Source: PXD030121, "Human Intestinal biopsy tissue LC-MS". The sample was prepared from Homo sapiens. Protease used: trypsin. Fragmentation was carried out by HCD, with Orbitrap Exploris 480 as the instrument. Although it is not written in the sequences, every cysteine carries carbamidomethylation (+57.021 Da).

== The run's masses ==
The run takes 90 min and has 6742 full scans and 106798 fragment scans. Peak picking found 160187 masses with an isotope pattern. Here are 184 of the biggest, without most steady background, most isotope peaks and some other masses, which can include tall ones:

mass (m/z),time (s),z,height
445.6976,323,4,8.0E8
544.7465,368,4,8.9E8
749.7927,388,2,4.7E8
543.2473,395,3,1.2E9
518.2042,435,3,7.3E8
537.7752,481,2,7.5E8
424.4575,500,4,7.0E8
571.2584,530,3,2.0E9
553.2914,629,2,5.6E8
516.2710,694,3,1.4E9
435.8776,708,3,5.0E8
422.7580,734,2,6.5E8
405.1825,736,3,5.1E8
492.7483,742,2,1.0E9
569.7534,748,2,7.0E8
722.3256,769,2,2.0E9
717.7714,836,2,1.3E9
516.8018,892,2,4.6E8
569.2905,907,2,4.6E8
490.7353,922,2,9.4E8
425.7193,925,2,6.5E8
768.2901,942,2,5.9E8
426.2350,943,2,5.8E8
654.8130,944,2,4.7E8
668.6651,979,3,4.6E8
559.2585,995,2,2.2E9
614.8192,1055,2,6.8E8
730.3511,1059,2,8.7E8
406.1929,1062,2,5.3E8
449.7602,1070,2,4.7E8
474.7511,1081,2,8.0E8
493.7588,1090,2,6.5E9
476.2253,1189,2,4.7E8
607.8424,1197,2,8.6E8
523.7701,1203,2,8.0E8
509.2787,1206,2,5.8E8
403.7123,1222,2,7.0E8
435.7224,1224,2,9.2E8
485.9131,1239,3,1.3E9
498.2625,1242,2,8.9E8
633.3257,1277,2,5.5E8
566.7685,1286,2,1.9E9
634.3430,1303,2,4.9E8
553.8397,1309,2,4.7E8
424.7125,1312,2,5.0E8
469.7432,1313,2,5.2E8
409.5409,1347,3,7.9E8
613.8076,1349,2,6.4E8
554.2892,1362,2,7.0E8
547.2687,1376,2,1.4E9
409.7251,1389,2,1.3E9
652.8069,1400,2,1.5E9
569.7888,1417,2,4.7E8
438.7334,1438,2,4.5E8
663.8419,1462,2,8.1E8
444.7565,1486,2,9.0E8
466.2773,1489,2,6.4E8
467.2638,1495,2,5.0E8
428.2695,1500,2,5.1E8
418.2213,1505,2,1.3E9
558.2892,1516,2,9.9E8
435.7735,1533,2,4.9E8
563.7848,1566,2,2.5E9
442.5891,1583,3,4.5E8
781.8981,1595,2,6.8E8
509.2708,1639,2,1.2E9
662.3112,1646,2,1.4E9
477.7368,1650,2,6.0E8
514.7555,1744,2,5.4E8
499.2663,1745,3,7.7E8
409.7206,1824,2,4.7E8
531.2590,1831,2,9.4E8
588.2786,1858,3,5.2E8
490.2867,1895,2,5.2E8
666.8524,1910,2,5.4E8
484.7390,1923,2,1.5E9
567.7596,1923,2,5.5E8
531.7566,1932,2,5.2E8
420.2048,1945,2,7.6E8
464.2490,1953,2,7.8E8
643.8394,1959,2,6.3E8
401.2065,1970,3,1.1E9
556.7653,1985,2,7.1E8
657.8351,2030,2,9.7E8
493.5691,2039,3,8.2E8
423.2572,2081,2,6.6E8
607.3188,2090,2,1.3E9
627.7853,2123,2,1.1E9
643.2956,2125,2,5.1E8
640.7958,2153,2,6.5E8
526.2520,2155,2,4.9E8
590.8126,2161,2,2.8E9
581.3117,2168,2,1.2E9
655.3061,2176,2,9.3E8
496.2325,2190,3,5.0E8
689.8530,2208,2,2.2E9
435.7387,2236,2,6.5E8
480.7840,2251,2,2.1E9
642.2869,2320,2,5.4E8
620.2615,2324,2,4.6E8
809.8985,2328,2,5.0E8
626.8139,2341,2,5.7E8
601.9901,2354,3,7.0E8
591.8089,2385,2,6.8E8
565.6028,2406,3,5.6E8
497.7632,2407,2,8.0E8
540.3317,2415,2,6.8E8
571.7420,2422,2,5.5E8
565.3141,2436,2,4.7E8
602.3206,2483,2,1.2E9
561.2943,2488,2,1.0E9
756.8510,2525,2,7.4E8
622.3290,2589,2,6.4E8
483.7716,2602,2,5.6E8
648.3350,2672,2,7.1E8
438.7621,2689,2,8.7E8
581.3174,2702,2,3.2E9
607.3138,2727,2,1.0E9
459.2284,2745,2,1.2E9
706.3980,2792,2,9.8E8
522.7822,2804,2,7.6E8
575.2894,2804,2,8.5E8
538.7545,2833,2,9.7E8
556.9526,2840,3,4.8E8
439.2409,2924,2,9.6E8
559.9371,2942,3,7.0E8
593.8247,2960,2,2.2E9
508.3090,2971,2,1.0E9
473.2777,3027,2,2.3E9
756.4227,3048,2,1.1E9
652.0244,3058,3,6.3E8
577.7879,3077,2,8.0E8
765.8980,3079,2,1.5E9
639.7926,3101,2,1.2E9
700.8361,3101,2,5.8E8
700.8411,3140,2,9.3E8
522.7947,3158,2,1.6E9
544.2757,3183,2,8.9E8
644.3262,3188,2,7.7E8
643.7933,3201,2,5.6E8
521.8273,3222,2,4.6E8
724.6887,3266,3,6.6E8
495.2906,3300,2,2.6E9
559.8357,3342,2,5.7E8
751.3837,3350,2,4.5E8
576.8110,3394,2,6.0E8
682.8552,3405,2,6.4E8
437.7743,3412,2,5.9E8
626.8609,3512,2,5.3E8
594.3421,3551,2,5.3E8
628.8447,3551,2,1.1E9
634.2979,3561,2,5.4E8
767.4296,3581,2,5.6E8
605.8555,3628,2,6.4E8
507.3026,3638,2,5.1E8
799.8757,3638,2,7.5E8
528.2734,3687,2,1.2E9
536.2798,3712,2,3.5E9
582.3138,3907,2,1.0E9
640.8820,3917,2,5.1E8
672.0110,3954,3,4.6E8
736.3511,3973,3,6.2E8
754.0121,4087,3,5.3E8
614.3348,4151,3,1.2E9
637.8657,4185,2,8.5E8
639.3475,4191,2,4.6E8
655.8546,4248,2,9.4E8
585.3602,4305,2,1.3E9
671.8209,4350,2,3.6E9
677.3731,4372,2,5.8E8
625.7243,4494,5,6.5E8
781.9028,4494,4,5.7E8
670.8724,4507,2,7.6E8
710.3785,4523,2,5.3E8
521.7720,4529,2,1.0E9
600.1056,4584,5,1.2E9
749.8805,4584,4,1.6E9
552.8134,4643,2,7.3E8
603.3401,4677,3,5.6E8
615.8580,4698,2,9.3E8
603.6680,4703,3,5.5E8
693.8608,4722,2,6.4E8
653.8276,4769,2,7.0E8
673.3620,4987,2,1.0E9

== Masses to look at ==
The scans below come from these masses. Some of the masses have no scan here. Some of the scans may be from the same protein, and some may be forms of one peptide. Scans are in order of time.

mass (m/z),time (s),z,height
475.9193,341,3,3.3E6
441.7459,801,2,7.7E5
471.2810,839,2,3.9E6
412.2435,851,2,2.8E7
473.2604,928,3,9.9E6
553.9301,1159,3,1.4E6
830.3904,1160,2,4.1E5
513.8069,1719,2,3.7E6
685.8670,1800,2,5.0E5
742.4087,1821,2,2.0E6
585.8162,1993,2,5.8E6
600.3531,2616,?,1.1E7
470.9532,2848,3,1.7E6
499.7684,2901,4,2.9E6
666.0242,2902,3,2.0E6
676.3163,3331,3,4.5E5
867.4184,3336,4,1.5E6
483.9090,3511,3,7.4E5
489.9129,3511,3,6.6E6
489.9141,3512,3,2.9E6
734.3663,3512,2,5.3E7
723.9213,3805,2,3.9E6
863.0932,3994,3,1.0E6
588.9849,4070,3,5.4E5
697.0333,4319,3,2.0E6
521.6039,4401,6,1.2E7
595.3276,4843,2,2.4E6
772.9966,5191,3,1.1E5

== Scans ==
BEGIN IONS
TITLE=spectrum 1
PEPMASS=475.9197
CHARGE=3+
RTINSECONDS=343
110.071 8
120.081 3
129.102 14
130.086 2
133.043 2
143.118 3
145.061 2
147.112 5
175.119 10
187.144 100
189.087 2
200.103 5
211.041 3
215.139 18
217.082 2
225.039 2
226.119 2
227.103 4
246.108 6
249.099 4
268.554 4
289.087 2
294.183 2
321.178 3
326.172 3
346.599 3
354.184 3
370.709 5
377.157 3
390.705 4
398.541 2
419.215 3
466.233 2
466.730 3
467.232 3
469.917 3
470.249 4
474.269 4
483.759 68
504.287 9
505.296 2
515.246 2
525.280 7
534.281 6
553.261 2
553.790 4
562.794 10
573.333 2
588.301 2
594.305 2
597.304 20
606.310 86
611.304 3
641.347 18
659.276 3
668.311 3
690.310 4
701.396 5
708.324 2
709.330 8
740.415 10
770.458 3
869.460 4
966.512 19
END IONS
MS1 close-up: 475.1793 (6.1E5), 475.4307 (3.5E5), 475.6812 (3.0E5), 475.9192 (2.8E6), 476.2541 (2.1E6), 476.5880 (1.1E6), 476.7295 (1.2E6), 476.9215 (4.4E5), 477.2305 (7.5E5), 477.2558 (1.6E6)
Assigned peaks:
187.14	a(2)
606.31	y(11)++
483.76	y(8)++
597.30	y(11)-H2O++
966.51	y(8)
215.14	b(2)
641.35	y(5)
740.42	y(6)
562.79	y(10)++
175.12	y(1)
504.29	y(4)
110.07	Imm-H
525.28	y(9)-H2O++
534.28	y(9)++
246.11	internal-SGT
370.71	y(6)++
227.10	internal-PE
869.46	y(7)
470.25	precursor-NH3+++
553.79	y(10)-H2O++
321.18	y(5)++
326.17	internal-PEV
469.92	precursor-H2O+++
145.06	internal-SG
553.26	b(11)-H2O++
Best hit: TLSGTPEVHSNKR
Match probability: 0.99
Close rivals: none in contention

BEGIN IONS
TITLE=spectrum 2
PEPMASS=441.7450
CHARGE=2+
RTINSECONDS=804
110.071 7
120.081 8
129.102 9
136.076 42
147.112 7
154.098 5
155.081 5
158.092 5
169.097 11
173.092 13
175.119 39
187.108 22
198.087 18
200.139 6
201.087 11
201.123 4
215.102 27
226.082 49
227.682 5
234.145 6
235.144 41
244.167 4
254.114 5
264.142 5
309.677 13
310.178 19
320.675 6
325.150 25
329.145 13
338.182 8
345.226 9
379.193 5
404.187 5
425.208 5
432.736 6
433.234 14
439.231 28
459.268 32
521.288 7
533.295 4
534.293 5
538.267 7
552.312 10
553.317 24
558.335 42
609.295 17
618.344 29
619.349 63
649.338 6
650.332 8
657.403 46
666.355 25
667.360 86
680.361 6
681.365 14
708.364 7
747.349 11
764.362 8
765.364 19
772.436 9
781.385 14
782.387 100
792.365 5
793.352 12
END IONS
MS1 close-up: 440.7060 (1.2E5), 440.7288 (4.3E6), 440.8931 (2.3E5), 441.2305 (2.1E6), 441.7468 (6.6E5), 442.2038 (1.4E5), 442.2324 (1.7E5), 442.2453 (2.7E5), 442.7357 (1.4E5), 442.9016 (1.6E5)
Assigned peaks:
226.08	b(2)
657.40	y(6)
558.34	y(5)
175.12	y(1)
459.27	y(4)
325.15	b(3)
198.09	a(2)
609.30	b(6)
433.23	precursor-NH3++
345.23	y(3)
538.27	b(5)
708.36	b(7)
432.74	precursor-H2O++
158.09	y(1)-NH3
Best hit: QD(-h2o)VVNAVR
Match probability: 0.80
Close rivals: none in contention

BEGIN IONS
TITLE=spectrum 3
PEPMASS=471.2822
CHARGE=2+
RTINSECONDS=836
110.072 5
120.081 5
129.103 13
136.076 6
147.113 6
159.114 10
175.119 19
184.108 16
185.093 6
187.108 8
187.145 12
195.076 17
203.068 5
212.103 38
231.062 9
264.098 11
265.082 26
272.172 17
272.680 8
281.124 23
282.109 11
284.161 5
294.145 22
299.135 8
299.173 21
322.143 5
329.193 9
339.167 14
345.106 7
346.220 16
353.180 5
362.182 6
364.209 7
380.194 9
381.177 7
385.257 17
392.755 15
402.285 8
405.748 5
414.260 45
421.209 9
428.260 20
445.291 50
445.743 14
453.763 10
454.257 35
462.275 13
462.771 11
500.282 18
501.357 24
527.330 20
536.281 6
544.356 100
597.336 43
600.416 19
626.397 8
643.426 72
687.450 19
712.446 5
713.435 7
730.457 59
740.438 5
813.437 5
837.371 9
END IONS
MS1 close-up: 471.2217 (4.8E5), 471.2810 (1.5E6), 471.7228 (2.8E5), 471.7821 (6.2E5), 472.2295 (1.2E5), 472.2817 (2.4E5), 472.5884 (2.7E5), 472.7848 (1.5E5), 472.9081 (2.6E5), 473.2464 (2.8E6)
Assigned peaks:
544.36	y(4)
643.43	y(5)
730.46	y(6)
445.29	y(3)
414.26	y(7)++
212.10	b(2)
281.12	b(3)-H2O
428.26	y(3)-NH3
527.33	y(4)-NH3
175.12	y(1)
195.08	b(2)-NH3
184.11	a(2)
346.22	y(2)
462.28	precursor-H2O++
462.77	precursor-NH3++
282.11	b(3)-NH3
159.11	internal-SV-CO
329.19	y(2)-NH3
380.19	b(4)-H2O
187.11	internal-SV
626.40	y(5)-NH3
272.68	y(4)++
299.14	b(3)
381.18	b(4)-NH3
713.44	y(6)-NH3
185.09	internal-PS
284.16	internal-PSV
712.45	y(6)-H2O
405.75	y(7)-NH3++
Best hit: NPSVVVK(carb)R
Match probability: 0.90
Close rivals: none in contention

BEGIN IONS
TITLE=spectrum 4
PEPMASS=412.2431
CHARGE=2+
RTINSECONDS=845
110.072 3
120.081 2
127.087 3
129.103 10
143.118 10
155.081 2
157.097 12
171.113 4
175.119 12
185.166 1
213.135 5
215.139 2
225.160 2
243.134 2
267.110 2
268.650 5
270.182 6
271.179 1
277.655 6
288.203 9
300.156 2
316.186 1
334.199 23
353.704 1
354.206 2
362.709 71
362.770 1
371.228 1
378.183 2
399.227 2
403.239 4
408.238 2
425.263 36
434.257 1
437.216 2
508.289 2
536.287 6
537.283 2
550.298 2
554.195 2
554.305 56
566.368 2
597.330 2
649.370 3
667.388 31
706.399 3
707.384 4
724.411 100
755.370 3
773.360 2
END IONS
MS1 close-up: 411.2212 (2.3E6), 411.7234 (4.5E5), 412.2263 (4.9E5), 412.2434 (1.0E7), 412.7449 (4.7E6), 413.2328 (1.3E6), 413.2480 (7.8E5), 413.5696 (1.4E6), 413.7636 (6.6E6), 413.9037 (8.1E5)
Assigned peaks:
724.41	y(6)
362.71	y(6)++
554.31	y(4)
425.26	y(3)
667.39	y(5)
334.20	y(5)++
175.12	y(1)
157.10	b(2)
143.12	internal-GL-CO
129.10	a(2)
288.20	y(2)
270.18	b(3)
536.29	b(5)
277.66	y(4)++
171.11	internal-GL
707.38	y(6)-NH3
403.24	precursor-H2O++
110.07	Imm-H
706.40	y(6)-H2O
649.37	b(6)
508.29	a(5)
537.28	y(4)-NH3
215.14	internal-LE-CO
243.13	internal-LE
267.11	internal-EH
437.22	internal-GLEH
300.16	internal-GLE
408.24	y(3)-NH3
399.23	b(4)
353.70	y(6)-H2O++
371.23	a(4)
271.18	y(2)-NH3
Best hit: VGLEHLR
Match probability: 0.99
Close rivals: none in contention

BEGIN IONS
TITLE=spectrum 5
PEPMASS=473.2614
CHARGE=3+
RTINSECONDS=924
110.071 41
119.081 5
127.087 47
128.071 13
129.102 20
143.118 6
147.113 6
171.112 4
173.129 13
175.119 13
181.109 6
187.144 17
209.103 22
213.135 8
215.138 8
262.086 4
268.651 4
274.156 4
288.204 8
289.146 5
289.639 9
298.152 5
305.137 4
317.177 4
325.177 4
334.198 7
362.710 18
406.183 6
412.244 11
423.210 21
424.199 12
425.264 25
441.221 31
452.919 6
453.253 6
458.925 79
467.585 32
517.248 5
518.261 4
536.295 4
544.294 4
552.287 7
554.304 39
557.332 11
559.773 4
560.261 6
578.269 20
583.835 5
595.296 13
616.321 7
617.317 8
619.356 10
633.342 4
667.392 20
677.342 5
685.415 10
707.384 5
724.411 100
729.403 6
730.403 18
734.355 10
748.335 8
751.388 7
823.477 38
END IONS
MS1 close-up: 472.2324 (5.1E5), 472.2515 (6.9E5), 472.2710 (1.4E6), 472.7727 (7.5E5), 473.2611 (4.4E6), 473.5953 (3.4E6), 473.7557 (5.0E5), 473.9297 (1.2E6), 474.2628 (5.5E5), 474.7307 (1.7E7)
Relative to scan 4, this peptide measures about 594.29 Da heavier. Recurring here: scan 4's y(1), y(2), y(3), y(4), y(5), y(5)++, y(6) and y(6)++. Shifted by that mass: that scan's b(2) to 751.39 (b(7) here).
Assigned peaks:
724.41	y(6)
110.07	Imm-H
554.30	y(4)
823.48	y(7)
467.59	precursor-NH3+++
425.26	y(3)
209.10	b(2)
667.39	y(5)
578.27	b(5)-NH3
362.71	y(6)++
175.12	y(1)
595.30	b(5)
424.20	b(4)
412.24	y(7)++
734.36	b(7)-NH3
289.64	b(5)-NH3++
288.20	y(2)
213.14	y(3)++
334.20	y(5)++
751.39	b(7)
406.18	b(4)-H2O
181.11	a(2)
143.12	internal-GL-CO
289.15	b(5)-H2O++
707.38	y(6)-NH3
298.15	b(5)++
677.34	b(6)-NH3
171.11	internal-GL
536.30	y(4)-H2O
305.14	b(3)-H2O
268.65	y(4)-H2O++
Best hit: HANTK(carb)VGLEHLR
Match probability: 0.90
Close rivals: none in contention

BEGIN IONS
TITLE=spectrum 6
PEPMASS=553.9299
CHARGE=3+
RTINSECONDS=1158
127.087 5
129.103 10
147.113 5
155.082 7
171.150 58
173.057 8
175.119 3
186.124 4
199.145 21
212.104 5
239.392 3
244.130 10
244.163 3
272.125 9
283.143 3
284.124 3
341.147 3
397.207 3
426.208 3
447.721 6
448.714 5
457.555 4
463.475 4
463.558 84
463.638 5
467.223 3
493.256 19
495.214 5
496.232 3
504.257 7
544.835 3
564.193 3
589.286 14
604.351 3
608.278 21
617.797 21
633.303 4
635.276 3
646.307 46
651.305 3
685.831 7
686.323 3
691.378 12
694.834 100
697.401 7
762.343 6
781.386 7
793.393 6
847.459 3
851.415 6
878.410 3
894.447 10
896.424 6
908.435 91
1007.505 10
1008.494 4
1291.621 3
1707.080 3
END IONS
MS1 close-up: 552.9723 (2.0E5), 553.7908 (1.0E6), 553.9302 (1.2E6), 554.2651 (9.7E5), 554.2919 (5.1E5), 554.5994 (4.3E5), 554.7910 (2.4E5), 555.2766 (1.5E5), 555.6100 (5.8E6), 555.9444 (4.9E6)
Assigned peaks:
694.83	y(15)++
463.56	y(15)+++
646.31	y(14)++
608.28	y(6)
617.80	y(13)++
493.26	y(5)
589.29	y(12)++
244.13	a(3)
894.45	y(9)
272.13	b(3)
173.06	b(2)
155.08	internal-PG
685.83	y(15)-H2O++
793.39	y(8)
447.72	y(9)++
127.09	internal-PG-CO
212.10	internal-PGG
186.12	internal-GK
686.32	y(15)-NH3++
175.12	y(1)
341.15	internal-GPGE
397.21	y(8)++
1291.62	y(14)
284.12	internal-PGE
Best hit: DGVPGGPGETGKN(deam)GGFGR
Match probability: 0.99
Close rivals: none in contention

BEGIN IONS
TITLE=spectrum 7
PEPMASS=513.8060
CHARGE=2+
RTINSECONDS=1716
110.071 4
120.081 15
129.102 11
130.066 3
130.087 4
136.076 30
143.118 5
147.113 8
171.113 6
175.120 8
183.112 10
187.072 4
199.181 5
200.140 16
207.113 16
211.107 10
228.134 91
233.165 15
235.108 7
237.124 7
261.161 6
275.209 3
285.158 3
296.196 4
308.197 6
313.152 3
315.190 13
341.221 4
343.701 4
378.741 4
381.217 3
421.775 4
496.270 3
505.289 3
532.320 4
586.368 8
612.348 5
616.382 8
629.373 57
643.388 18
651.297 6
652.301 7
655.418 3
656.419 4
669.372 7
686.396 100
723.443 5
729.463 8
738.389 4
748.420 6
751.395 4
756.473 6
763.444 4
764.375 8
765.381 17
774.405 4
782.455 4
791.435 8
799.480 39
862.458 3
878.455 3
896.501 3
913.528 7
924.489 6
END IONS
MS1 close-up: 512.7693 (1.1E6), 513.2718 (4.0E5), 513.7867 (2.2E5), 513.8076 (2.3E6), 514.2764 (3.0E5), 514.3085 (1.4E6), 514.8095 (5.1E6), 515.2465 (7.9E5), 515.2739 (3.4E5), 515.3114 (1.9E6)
Assigned peaks:
686.40	y(6)
228.13	b(2)
629.37	y(5)
799.48	y(7)
200.14	a(2)
315.19	y(5)++
211.11	b(2)-NH3
175.12	y(1)
913.53	y(8)
669.37	y(6)-NH3
171.11	internal-IG
143.12	internal-IG-CO
612.35	y(5)-NH3
532.32	y(4)
341.22	b(3)
343.70	y(6)++
782.46	y(7)-NH3
285.16	internal-NIG
381.22	b(4)-NH3
896.50	y(8)-NH3
505.29	precursor-NH3++
Best hit: LNIGPSK(carb)VR
Match probability: 0.90
Close rivals: none in contention

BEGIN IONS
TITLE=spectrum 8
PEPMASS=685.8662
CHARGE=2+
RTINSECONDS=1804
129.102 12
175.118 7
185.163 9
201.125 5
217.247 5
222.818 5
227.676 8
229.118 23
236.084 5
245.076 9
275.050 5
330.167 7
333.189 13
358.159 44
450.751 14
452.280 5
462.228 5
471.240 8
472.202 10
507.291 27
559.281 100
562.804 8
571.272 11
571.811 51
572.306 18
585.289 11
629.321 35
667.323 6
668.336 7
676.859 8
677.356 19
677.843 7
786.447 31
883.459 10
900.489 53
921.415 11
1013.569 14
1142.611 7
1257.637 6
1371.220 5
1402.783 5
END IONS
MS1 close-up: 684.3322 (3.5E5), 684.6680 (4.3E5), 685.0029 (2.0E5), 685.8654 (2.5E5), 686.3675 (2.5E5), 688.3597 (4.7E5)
Assigned peaks:
559.28	y(5)
900.49	y(8)
571.81	y(10)++
358.16	b(3)
629.32	y(11)++
786.45	y(7)
507.29	y(9)++
229.12	b(2)
677.36	precursor-NH3++
1013.57	y(9)
450.75	y(8)++
333.19	y(3)
585.29	b(5)
883.46	y(8)-NH3
472.20	internal-DELN
245.08	internal-DE
562.80	y(10)-H2O++
676.86	precursor-H2O++
471.24	b(4)
175.12	y(1)
1142.61	y(10)
330.17	a(3)
667.32	b(6)-NH3
1257.64	y(11)
201.13	a(2)
462.23	y(4)
Best hit: IDELNVKPEGTR
Match probability: 0.99
Close rivals: none in contention

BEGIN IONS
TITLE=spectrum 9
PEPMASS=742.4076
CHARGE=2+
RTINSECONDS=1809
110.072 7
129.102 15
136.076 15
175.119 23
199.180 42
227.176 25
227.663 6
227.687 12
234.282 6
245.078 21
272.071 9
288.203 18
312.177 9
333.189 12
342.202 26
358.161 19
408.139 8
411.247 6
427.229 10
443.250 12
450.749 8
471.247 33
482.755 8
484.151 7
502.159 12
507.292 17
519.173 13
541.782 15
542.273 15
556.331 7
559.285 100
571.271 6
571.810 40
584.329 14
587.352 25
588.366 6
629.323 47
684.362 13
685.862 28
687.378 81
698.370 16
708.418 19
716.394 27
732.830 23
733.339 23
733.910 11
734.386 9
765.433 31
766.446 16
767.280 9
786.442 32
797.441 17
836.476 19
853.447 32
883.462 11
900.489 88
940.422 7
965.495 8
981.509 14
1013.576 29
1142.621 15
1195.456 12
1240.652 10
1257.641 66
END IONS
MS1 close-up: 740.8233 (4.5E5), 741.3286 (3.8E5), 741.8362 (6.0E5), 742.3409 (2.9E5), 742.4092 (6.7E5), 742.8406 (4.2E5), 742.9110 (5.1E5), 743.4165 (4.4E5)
Compared with scan 8, the neutral mass is about 113.08 Da heavier. The peaks in common include scan 8's y(8), y(8)++, y(9), y(9)++, y(10), y(10)++, y(11) and y(11)++. Moved by the same mass: scan 8's b(2) to 342.20 (b(3) here), b(3) to 471.25 (b(4) here), b(4) to 584.33 (b(5) here), b(5) to 698.37 (b(6) here).
Assigned peaks:
559.29	y(5)
900.49	y(8)
687.38	y(6)
1257.64	y(11)
629.32	y(11)++
199.18	a(2)
571.81	y(10)++
471.25	b(4)
786.44	y(7)
1013.58	y(9)
685.86	y(12)++
342.20	b(3)
227.18	b(2)
175.12	y(1)
245.08	internal-DE
358.16	internal-IDE
507.29	y(9)++
797.44	b(7)
698.37	b(6)
1142.62	y(10)
584.33	b(5)
443.25	a(4)
333.19	y(3)
883.46	y(8)-NH3
450.75	y(8)++
556.33	a(5)
Best hit: IIDELNVKPEGTR
Match probability: 0.99
Close rivals: none in contention

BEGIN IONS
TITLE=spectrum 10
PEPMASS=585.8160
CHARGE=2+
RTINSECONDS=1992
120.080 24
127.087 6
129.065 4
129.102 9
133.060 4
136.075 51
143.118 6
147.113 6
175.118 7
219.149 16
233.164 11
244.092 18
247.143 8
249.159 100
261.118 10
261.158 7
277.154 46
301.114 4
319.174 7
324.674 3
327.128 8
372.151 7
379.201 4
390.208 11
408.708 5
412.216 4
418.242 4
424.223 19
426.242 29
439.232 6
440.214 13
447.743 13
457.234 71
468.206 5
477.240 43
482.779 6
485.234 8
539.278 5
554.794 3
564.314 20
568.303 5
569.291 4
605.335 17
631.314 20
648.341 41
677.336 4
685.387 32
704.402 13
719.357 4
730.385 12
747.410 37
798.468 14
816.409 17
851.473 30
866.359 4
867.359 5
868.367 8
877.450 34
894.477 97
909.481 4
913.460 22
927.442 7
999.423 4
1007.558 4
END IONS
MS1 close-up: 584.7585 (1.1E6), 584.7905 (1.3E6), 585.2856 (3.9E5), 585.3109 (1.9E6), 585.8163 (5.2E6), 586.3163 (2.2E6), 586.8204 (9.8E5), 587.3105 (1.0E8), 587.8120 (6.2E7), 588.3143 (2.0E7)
Assigned peaks:
249.16	a(2)
894.48	y(8)
136.08	Imm-Y
277.15	b(2)
477.24	y(5)
648.34	y(6)
747.41	y(7)
877.45	y(8)-NH3
120.08	Imm-F
631.31	y(6)-NH3
424.22	b(3)
219.15	internal-FV-CO
447.74	y(8)++
730.39	y(7)-NH3
233.16	internal-IF-CO
390.21	y(4)
247.14	internal-FV
319.17	y(3)
175.12	y(1)
261.16	internal-IF
439.23	y(8)-NH3++
418.24	internal-FVK(carb)
129.07	internal-AG
909.48	b(8)
1007.56	y(9)
324.67	y(6)++
Best hit: YIFVK(carb)SAGSR
Match probability: 0.90
Close rivals: none in contention

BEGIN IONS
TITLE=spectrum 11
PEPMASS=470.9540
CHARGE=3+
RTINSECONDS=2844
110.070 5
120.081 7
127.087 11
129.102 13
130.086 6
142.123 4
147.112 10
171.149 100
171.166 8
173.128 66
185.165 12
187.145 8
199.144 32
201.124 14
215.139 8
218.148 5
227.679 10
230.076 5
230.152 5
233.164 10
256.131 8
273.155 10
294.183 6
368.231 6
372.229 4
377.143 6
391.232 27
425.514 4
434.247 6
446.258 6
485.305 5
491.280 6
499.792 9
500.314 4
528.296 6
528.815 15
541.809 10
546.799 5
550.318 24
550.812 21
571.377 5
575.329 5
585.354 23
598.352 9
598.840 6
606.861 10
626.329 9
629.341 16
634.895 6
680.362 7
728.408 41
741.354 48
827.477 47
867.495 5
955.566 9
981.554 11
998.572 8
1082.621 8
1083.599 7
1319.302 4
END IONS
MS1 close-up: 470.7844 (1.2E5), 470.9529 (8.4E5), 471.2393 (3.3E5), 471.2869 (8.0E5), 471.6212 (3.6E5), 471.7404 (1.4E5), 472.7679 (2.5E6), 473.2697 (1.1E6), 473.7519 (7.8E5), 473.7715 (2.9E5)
Assigned peaks:
171.15	a(2)
173.13	internal-VT-CO
827.48	y(7)
728.41	y(6)
199.14	b(2)
391.23	y(3)
550.32	y(9)++
629.34	y(5)
201.12	internal-VT
129.10	y(1)-H2O
981.55	y(8)-NH3
147.11	y(1)
606.86	y(10)++
541.81	y(9)-NH3++
273.16	internal-TK(carb)
499.79	y(8)++
598.35	y(10)-NH3++
215.14	internal-IT
998.57	y(8)
187.15	internal-IT-CO
120.08	Imm-F
130.09	y(1)-NH3
528.30	y(4)
294.18	y(2)
491.28	y(8)-NH3++
110.07	Imm-H
485.31	internal-VITK(carb)
Best hit: VVITK(carb)VVTHPFK
Match probability: 0.90
Close rivals: none in contention

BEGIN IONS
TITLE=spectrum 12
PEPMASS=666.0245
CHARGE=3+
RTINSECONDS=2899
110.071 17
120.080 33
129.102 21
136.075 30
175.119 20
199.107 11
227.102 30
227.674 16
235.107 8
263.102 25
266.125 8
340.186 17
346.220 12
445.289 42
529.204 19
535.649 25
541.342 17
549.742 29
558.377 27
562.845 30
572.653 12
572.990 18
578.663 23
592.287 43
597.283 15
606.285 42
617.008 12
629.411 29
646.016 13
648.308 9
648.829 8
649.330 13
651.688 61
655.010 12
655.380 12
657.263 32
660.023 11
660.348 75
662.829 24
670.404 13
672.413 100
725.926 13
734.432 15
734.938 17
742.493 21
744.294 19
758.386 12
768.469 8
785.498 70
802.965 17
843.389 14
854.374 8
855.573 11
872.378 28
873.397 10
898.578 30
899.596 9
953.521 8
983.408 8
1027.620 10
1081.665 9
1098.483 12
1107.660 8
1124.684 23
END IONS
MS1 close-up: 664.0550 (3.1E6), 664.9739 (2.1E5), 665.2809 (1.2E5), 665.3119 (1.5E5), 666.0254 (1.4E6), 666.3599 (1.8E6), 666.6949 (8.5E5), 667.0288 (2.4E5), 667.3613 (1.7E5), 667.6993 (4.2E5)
Assigned peaks:
672.41	y(5)
660.35	precursor-NH3+++
785.50	y(6)
445.29	y(3)
606.29	b(10)++
120.08	Imm-F
657.26	b(5)
227.10	internal-PE
562.85	y(9)++
898.58	y(7)
549.74	b(9)++
872.38	b(7)
558.38	y(4)
263.10	b(2)
662.83	b(11)++
1124.68	y(9)
578.66	y(14)+++
175.12	y(1)
529.20	b(4)
744.29	b(6)
110.07	Imm-H
340.19	internal-PEI
802.97	y(13)++
734.94	y(12)++ M+1
541.34	y(4)-NH3
597.28	b(10)-H2O++
734.43	y(12)++
670.40	y(11)++
725.93	y(12)-NH3++
346.22	y(2)
655.38	y(5)-NH3
1098.48	b(9)
660.02	precursor-H2O+++
199.11	internal-PE-CO
1027.62	y(8)
1107.66	y(9)-NH3
768.47	y(6)-NH3
235.11	a(2)
266.13	internal-HQ
854.37	b(7)-H2O
Best hit: FDEHQSKPEILNLVK(carb)R
Match probability: 0.90
Close rivals: none in contention

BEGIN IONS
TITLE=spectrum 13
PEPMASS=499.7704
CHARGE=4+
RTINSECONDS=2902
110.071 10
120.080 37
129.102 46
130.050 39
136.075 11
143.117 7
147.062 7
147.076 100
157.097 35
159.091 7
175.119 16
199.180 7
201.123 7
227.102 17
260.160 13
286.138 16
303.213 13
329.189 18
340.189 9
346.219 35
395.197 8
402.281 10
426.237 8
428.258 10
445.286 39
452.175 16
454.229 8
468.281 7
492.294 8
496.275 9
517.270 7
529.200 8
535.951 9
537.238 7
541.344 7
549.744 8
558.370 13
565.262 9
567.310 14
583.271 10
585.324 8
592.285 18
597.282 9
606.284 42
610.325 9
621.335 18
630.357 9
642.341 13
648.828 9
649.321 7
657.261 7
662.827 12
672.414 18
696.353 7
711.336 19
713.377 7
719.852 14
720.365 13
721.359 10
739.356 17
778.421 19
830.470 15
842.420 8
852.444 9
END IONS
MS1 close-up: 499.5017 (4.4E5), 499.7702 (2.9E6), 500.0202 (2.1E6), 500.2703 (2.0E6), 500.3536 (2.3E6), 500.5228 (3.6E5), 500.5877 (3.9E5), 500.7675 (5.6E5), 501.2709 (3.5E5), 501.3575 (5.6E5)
The same neutral mass as scan 12, in a different charge state and at about the same time. Shared peaks include that scan's b(9)++, b(10)++, b(11)++, y(1), y(2), y(3), y(4) and y(5).
Assigned peaks:
606.28	b(10)++
445.29	y(3)
120.08	Imm-F
346.22	y(2)
711.34	b(12)-NH3++
329.19	y(2)-NH3
672.41	y(5)
175.12	y(1)
567.31	internal-PEILN
719.85	b(12)++
558.37	y(4)
662.83	b(11)++
428.26	y(3)-NH3
110.07	Imm-H
597.28	b(10)-H2O++
549.74	b(9)++
529.20	b(4)
657.26	b(5)
541.34	y(4)-NH3
468.28	internal-KPEI
Best hit: FDEHQSKPEILNLVK(carb)R
Match probability: 0.90
Close rivals: none in contention

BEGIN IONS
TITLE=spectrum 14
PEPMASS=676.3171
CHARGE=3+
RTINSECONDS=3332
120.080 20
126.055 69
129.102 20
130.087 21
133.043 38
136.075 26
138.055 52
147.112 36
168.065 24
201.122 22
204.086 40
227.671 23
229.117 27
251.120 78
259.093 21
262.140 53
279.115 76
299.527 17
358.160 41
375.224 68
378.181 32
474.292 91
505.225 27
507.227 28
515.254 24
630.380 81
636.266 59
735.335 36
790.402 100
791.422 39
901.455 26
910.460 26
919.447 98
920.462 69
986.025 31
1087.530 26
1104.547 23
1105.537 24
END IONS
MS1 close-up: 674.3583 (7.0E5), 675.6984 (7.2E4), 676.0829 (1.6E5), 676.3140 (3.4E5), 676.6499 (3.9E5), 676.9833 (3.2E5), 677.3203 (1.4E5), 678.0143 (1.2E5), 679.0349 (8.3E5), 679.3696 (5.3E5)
Assigned peaks:
790.40	y(7)
919.45	y(8)
474.29	y(4)
630.38	y(6)
251.12	a(2)
279.12	b(2)
375.22	y(3)
636.27	b(5)
262.14	y(2)
358.16	internal-VEE
133.04	Imm-C(cam)
147.11	y(1)
735.34	b(6)
378.18	b(3)
507.23	b(4)
229.12	internal-VE
505.23	internal-FVEE
901.46	y(8)-H2O
1087.53	y(10)-NH3
515.25	y(9)-H2O++
1104.55	y(10)
201.12	internal-VE-CO
130.09	y(1)-NH3
259.09	internal-EE
120.08	Imm-F
129.10	y(1)-H2O
Best hit: MFVEEVSTGQECGVVLDK
Match probability: 0.99
Close rivals: none in contention

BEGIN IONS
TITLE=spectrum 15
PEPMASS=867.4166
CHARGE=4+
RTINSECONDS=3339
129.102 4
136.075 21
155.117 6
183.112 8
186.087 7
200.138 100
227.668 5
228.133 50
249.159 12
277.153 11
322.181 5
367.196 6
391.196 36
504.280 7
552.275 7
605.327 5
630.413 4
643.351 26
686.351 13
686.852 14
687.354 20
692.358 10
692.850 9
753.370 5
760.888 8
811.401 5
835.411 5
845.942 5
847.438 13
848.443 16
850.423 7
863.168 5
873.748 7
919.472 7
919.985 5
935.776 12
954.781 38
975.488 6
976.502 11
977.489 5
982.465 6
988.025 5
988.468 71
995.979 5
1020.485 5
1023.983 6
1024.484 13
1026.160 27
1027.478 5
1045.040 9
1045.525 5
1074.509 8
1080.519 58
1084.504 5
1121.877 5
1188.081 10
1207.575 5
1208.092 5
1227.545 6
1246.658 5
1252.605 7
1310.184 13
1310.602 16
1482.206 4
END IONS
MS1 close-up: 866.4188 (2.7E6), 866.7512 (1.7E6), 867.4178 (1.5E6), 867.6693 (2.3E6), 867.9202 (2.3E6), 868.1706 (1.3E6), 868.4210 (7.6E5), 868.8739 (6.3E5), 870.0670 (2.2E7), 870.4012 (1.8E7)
Assigned peaks:
200.14	a(2)
988.47	y(26)+++
1080.52	y(28)+++
228.13	b(2)
954.78	y(25)+++
391.20	b(3)
1026.16	y(27)+++
136.08	Imm-Y
848.44	b(7)
249.16	internal-IY-CO
935.78	y(24)+++
277.15	internal-IY
692.36	y(12)++
1188.08	y(21)++
1045.04	y(18)++
760.89	y(13)++
504.28	b(4)
1252.61	y(22)++
873.75	y(23)+++
919.47	y(16)++
186.09	internal-AN
845.94	y(15)++
835.41	y(22)+++
605.33	b(5)
863.17	precursor-NH3++++
1246.66	y(11)
630.41	y(6)
129.10	y(1)-H2O
1482.21	y(26)++
Best hit: NIYLTGWDESQANHFAVHHDEEKDVITGLK
Match probability: 0.99
Close rivals: none in contention

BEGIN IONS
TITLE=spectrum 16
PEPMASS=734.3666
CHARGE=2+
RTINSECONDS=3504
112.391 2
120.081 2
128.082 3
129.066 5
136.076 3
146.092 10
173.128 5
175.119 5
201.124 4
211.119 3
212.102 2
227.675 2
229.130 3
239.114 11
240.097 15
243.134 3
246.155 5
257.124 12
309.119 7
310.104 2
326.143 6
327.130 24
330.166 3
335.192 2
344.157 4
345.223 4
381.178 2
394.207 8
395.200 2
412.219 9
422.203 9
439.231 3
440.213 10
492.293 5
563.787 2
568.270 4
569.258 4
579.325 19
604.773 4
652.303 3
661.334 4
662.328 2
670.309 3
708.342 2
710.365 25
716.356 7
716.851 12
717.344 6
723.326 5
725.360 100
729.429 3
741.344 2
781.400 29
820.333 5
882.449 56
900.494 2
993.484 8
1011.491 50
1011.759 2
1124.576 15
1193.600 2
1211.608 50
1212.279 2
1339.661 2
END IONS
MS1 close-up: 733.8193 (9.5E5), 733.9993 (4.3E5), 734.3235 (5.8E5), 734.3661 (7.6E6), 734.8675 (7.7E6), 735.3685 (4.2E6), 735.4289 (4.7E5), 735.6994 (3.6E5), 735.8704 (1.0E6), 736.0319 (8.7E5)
Assigned peaks:
725.36	precursor-H2O++
882.45	y(8)
1011.49	y(9)
1211.61	y(11)
781.40	y(7)
710.37	y(6)
327.13	b(3)-NH3
579.33	y(5)
240.10	b(2)-NH3
1124.58	y(10)
257.12	b(2)
239.11	b(2)-H2O
440.21	b(4)-NH3
993.48	y(9)-H2O
326.14	b(3)-H2O
246.16	y(2)
175.12	y(1)
492.29	y(4)
173.13	internal-SL-CO
345.22	y(3)
568.27	b(5)-H2O
569.26	b(5)-NH3
201.12	internal-SL
344.16	b(3)
661.33	y(12)-H2O++
439.23	b(4)-H2O
243.13	internal-LE
670.31	b(6)-NH3
229.13	a(2)
330.17	internal-SLE
120.08	Imm-F
1193.60	y(11)-H2O
1339.66	y(12)
741.34	b(7)-NH3
Best hit: QQSLETAMSFVAR
Match probability: 0.99
Close rivals: none in contention

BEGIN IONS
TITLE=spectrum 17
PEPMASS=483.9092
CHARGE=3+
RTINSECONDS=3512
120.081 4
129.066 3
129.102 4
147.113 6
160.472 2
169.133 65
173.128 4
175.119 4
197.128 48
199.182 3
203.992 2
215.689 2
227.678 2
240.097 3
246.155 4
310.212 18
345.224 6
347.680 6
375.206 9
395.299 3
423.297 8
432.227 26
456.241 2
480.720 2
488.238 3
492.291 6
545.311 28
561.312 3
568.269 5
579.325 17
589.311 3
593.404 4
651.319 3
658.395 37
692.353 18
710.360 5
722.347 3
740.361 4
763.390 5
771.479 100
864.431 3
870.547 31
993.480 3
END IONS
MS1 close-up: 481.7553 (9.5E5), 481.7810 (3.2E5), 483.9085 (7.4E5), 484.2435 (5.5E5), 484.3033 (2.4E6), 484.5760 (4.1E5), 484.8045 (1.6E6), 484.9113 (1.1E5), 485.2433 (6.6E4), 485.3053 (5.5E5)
Assigned peaks: nothing assigned
Best hit: no confident match

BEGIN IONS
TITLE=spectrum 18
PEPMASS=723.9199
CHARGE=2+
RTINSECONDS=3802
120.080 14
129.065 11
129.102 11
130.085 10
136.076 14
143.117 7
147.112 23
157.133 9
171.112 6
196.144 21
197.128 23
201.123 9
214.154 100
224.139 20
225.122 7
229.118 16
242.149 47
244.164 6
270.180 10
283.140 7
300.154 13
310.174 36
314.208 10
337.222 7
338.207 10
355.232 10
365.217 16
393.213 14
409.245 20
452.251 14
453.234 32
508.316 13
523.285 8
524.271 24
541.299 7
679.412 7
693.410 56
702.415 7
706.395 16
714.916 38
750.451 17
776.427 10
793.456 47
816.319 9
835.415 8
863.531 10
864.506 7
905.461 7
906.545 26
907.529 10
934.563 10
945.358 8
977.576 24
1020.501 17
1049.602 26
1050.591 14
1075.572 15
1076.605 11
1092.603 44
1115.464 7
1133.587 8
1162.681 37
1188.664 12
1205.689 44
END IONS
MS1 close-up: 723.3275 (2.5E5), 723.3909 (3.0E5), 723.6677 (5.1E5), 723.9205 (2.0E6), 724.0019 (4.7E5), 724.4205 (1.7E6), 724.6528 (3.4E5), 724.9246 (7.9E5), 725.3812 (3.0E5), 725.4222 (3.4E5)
Assigned peaks:
214.15	a(2)
242.15	b(2)
793.46	y(6)
1092.60	y(9)
1205.69	y(10)
714.92	precursor-H2O++
310.17	y(2)
453.23	b(4)-NH3
906.55	y(7)
524.27	b(5)-NH3
977.58	y(8)
147.11	y(1)
224.14	b(2)-H2O
409.25	y(3)
229.12	internal-ID
1075.57	y(9)-NH3
452.25	b(4)-H2O
136.08	Imm-Y
508.32	y(4)
300.15	internal-IDA
1188.66	y(10)-NH3
129.10	y(1)-H2O
776.43	y(6)-NH3
355.23	b(3)
338.21	b(3)-NH3
130.09	y(1)-NH3
201.12	internal-ID-CO
523.29	b(5)-H2O
337.22	b(3)-H2O
541.30	b(5)
679.41	y(5)
225.12	b(2)-NH3
Best hit: QIIDAINK(carb)VVYK
Match probability: 0.90
Close rivals: none in contention

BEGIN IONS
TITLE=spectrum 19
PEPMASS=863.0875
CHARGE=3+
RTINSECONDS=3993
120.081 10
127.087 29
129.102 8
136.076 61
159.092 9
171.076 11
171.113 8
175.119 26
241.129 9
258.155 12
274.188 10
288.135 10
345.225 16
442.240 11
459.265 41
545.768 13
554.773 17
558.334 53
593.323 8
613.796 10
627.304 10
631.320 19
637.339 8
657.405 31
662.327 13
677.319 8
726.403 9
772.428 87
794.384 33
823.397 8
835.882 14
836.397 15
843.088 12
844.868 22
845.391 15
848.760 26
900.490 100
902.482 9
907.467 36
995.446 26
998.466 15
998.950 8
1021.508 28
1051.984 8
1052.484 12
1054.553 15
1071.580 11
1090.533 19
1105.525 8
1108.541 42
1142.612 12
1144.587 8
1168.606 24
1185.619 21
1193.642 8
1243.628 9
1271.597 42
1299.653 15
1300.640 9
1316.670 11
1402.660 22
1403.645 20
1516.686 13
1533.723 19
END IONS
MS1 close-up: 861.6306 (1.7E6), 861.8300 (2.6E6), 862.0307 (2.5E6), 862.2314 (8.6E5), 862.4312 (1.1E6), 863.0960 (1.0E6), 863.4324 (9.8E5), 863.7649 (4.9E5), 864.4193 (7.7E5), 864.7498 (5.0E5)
Assigned peaks:
900.49	y(8)
772.43	y(7)
136.08	Imm-Y
558.33	y(5)
1108.54	b(9)
1271.60	b(10)
459.27	y(4)
907.47	b(7)
794.38	b(6)
657.41	y(6)
1021.51	b(8)
175.12	y(1)
1168.61	y(10)-NH3
1402.66	b(11)
1185.62	y(10)
631.32	b(5)
1090.53	b(9)-H2O
554.77	b(9)++
345.23	y(3)
1299.65	y(11)-NH3
1054.55	y(9)-NH3
835.88	b(13)-NH3++
1516.69	b(12)
545.77	b(9)-H2O++
258.16	b(2)
442.24	y(4)-NH3
1071.58	y(9)
1316.67	y(11)
627.30	b(10)-H2O++
274.19	y(2)
120.08	Imm-F
241.13	b(2)-NH3
1243.63	y(20)++
593.32	y(10)++
171.11	internal-AV
Best hit: TRPEFYLNSYMNK(carb)QDVVNAVR
Match probability: 0.90
Close rivals: none in contention

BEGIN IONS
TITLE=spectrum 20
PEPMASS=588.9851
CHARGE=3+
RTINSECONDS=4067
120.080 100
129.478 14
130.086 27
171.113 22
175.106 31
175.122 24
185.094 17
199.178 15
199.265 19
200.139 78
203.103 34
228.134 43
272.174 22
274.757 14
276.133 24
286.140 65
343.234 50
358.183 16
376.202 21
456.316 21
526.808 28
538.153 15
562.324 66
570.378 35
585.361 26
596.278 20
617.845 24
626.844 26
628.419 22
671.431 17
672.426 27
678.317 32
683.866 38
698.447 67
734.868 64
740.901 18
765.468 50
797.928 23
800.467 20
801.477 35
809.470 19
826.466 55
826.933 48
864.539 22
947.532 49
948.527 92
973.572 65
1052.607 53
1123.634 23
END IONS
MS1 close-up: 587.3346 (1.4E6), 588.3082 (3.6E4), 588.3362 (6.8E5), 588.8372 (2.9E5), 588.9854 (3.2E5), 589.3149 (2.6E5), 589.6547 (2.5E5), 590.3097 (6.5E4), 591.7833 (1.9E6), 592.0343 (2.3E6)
Assigned peaks:
562.32	y(10)++
286.14	b(3)
1052.61	y(9)
765.47	y(6)
683.87	y(12)++
526.81	y(9)++
626.84	y(11)++
175.12	y(1)
617.85	y(11)-H2O++
1123.63	y(10)
797.93	y(14)++
171.11	b(2)
864.54	y(7)
628.42	y(5)
Best hit: LGDLNEAGMVHNLLIR
Match probability: 0.99
Close rivals: none in contention

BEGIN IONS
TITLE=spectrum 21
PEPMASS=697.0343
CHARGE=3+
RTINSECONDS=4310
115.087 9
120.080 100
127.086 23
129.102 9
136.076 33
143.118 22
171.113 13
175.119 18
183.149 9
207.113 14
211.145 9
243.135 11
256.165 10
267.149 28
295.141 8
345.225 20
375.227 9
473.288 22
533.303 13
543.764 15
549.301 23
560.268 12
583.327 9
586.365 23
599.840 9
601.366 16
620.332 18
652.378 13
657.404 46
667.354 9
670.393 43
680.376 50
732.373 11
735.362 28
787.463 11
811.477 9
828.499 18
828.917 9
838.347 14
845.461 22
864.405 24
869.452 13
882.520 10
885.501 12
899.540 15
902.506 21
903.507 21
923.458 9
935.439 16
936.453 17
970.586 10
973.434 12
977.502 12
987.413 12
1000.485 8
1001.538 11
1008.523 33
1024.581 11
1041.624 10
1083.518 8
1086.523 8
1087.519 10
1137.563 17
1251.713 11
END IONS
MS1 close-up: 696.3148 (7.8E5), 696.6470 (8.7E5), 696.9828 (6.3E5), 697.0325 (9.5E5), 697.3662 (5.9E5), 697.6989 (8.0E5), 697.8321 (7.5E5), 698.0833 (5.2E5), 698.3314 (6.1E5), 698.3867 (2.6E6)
Assigned peaks:
657.40	y(6)
136.08	Imm-Y
586.37	y(5)
473.29	y(4)
143.12	a(2)
345.23	y(3)
828.50	y(7)
175.12	y(1)
899.54	y(8)
838.35	b(7)
869.45	y(16)-H2O++
171.11	b(2)
1024.58	y(10)-NH3
256.17	internal-LAA
882.52	y(8)-NH3
1041.62	y(10)
970.59	y(9)
811.48	y(7)-NH3
Best hit: AVYTQDCPLAAAK(carb)AIQGLR
Match probability: 0.90
Close rivals: none in contention

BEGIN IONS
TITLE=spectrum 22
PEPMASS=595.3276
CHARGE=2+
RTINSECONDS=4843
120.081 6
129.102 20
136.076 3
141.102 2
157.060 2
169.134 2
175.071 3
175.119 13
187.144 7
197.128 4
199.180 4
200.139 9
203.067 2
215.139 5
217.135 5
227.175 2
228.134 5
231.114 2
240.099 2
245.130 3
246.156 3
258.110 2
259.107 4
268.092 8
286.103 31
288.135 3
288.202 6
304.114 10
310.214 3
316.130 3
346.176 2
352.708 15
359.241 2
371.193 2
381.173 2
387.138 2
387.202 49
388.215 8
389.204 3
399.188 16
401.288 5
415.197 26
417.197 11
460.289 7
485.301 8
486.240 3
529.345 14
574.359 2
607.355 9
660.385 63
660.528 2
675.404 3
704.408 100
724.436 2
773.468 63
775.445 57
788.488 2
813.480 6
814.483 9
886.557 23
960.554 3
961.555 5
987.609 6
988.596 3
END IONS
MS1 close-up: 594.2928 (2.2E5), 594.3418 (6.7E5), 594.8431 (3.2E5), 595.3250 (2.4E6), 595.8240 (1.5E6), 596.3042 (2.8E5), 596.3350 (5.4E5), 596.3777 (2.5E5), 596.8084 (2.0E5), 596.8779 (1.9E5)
Assigned peaks:
704.41	y(6)
775.45	y(7)
387.20	a(4)
415.20	b(4)
352.71	y(6)++
175.12	y(1)
607.36	y(5)
460.29	y(4)
120.08	Imm-F
228.13	internal-GVA
259.11	b(2)
246.16	y(2)
316.13	b(3)
288.14	a(3)
359.24	y(3)
231.11	a(2)
346.18	internal-PFT
Best hit: Q(-nh3)FGVAPFTIAR
Match probability: 0.40
Close rivals: none in contention

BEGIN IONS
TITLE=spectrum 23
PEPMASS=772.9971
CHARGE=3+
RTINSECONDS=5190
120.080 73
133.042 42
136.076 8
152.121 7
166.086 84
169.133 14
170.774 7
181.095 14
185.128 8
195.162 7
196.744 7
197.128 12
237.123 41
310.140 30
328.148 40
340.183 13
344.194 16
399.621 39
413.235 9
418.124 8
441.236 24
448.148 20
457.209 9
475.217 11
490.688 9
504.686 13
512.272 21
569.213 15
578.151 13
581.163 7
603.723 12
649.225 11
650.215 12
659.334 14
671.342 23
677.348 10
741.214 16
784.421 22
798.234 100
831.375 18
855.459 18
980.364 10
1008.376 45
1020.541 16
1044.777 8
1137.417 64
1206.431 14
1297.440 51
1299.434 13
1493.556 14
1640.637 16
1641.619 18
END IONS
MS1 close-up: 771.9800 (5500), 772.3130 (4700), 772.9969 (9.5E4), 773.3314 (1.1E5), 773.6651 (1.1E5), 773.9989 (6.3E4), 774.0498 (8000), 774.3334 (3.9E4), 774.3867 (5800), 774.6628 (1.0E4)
Assigned peaks:
798.23	b(6)
166.09	y(1)
120.08	Imm-F
1137.42	b(9)
1297.44	b(10)
1008.38	b(8)
133.04	a(1)
237.12	y(2)
328.15	internal-PTE
310.14	internal-PTE-H2O
441.24	internal-PTEL
671.34	internal-PVFPTE
512.27	internal-PTELA
344.19	internal-PVF
1020.54	y(9)
1640.64	b(13)
741.21	b(5)
659.33	y(6)-H2O
169.13	internal-PV-CO
1493.56	b(12)
340.18	internal-PLE
578.15	b(4)
197.13	internal-PV
475.22	internal-FPTE
677.35	y(6)
418.12	b(3)
136.08	Imm-Y
185.13	internal-LA
Best hit: CPCCYGPLECPVFPTELAF
Match probability: 0.98
Close rivals: none in contention

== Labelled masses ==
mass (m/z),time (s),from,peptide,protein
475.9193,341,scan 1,TLSGTPEVHSNKR,COL6A3
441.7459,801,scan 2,QD(-h2o)VVNAVR (uncertain),"COL6A3, if the peptide is right"
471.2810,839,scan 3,NPSVVVK(carb)R,COL6A3
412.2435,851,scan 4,VGLEHLR,COL6A3
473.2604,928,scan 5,HANTK(carb)VGLEHLR,COL6A3
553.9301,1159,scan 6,DGVPGGPGETGKN(deam)GGFGR,COL6A3
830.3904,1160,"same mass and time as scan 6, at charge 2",DGVPGGPGETGKN(deam)GGFGR,COL6A3
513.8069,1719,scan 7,LNIGPSK(carb)VR,COL6A3
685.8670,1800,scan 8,IDELNVKPEGTR,COL6A3
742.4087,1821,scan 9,IIDELNVKPEGTR,COL6A3
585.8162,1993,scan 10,YIFVK(carb)SAGSR,COL6A3
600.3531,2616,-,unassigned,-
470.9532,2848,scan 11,VVITK(carb)VVTHPFK,CYBB
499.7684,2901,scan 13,FDEHQSKPEILNLVK(carb)R,COL6A3
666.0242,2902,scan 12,FDEHQSKPEILNLVK(carb)R,COL6A3
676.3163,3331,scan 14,MFVEEVSTGQECGVVLDK,AARS1
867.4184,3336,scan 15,NIYLTGWDESQANHFAVHHDEEKDVITGLK,CYBB
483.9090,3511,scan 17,unassigned,-
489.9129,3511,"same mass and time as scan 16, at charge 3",QQSLETAMSFVAR,COL6A3
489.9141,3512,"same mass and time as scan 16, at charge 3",QQSLETAMSFVAR,COL6A3
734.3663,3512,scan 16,QQSLETAMSFVAR,COL6A3
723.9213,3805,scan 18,QIIDAINK(carb)VVYK,COL6A3
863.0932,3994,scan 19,TRPEFYLNSYMNK(carb)QDVVNAVR,COL6A3
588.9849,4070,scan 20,LGDLNEAGMVHNLLIR,MYO7B
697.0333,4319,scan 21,AVYTQDCPLAAAK(carb)AIQGLR,AARS1
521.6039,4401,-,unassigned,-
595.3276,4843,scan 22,Q(-nh3)FGVAPFTIAR (only a guess),"COL6A3, if the peptide is right"
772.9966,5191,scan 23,CPCCYGPLECPVFPTELAF,COL6A3

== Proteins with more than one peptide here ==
- Scans 1, 3, 4, 5, 6, 7, 8, 9, 10, 12, 13, 16, 18, 19 and 23: 14 peptides of Collagen alpha-3(VI) chain (COL6A3, P12111). These scans cover residues 626-638, 862-874, 890-905, 926-935, 1076-1096, 1150-1157, 1466-1474, 1701-1712, 1716-1727, 2185-2202, 2387-2405 and 2484-2496 of its 3177 residues. Scans 2 and 22 may belong here too.
- Scans 11 and 15: 2 peptides of NADPH oxidase 2 (CYBB, P04839). These scans cover residues 295-306 and 477-506 of its 570 residues.
- Scans 14 and 21: 2 peptides of Alanine--tRNA ligase, cytoplasmic (AARS1, P49588). These scans cover residues 514-531 and 665-683 of its 968 residues.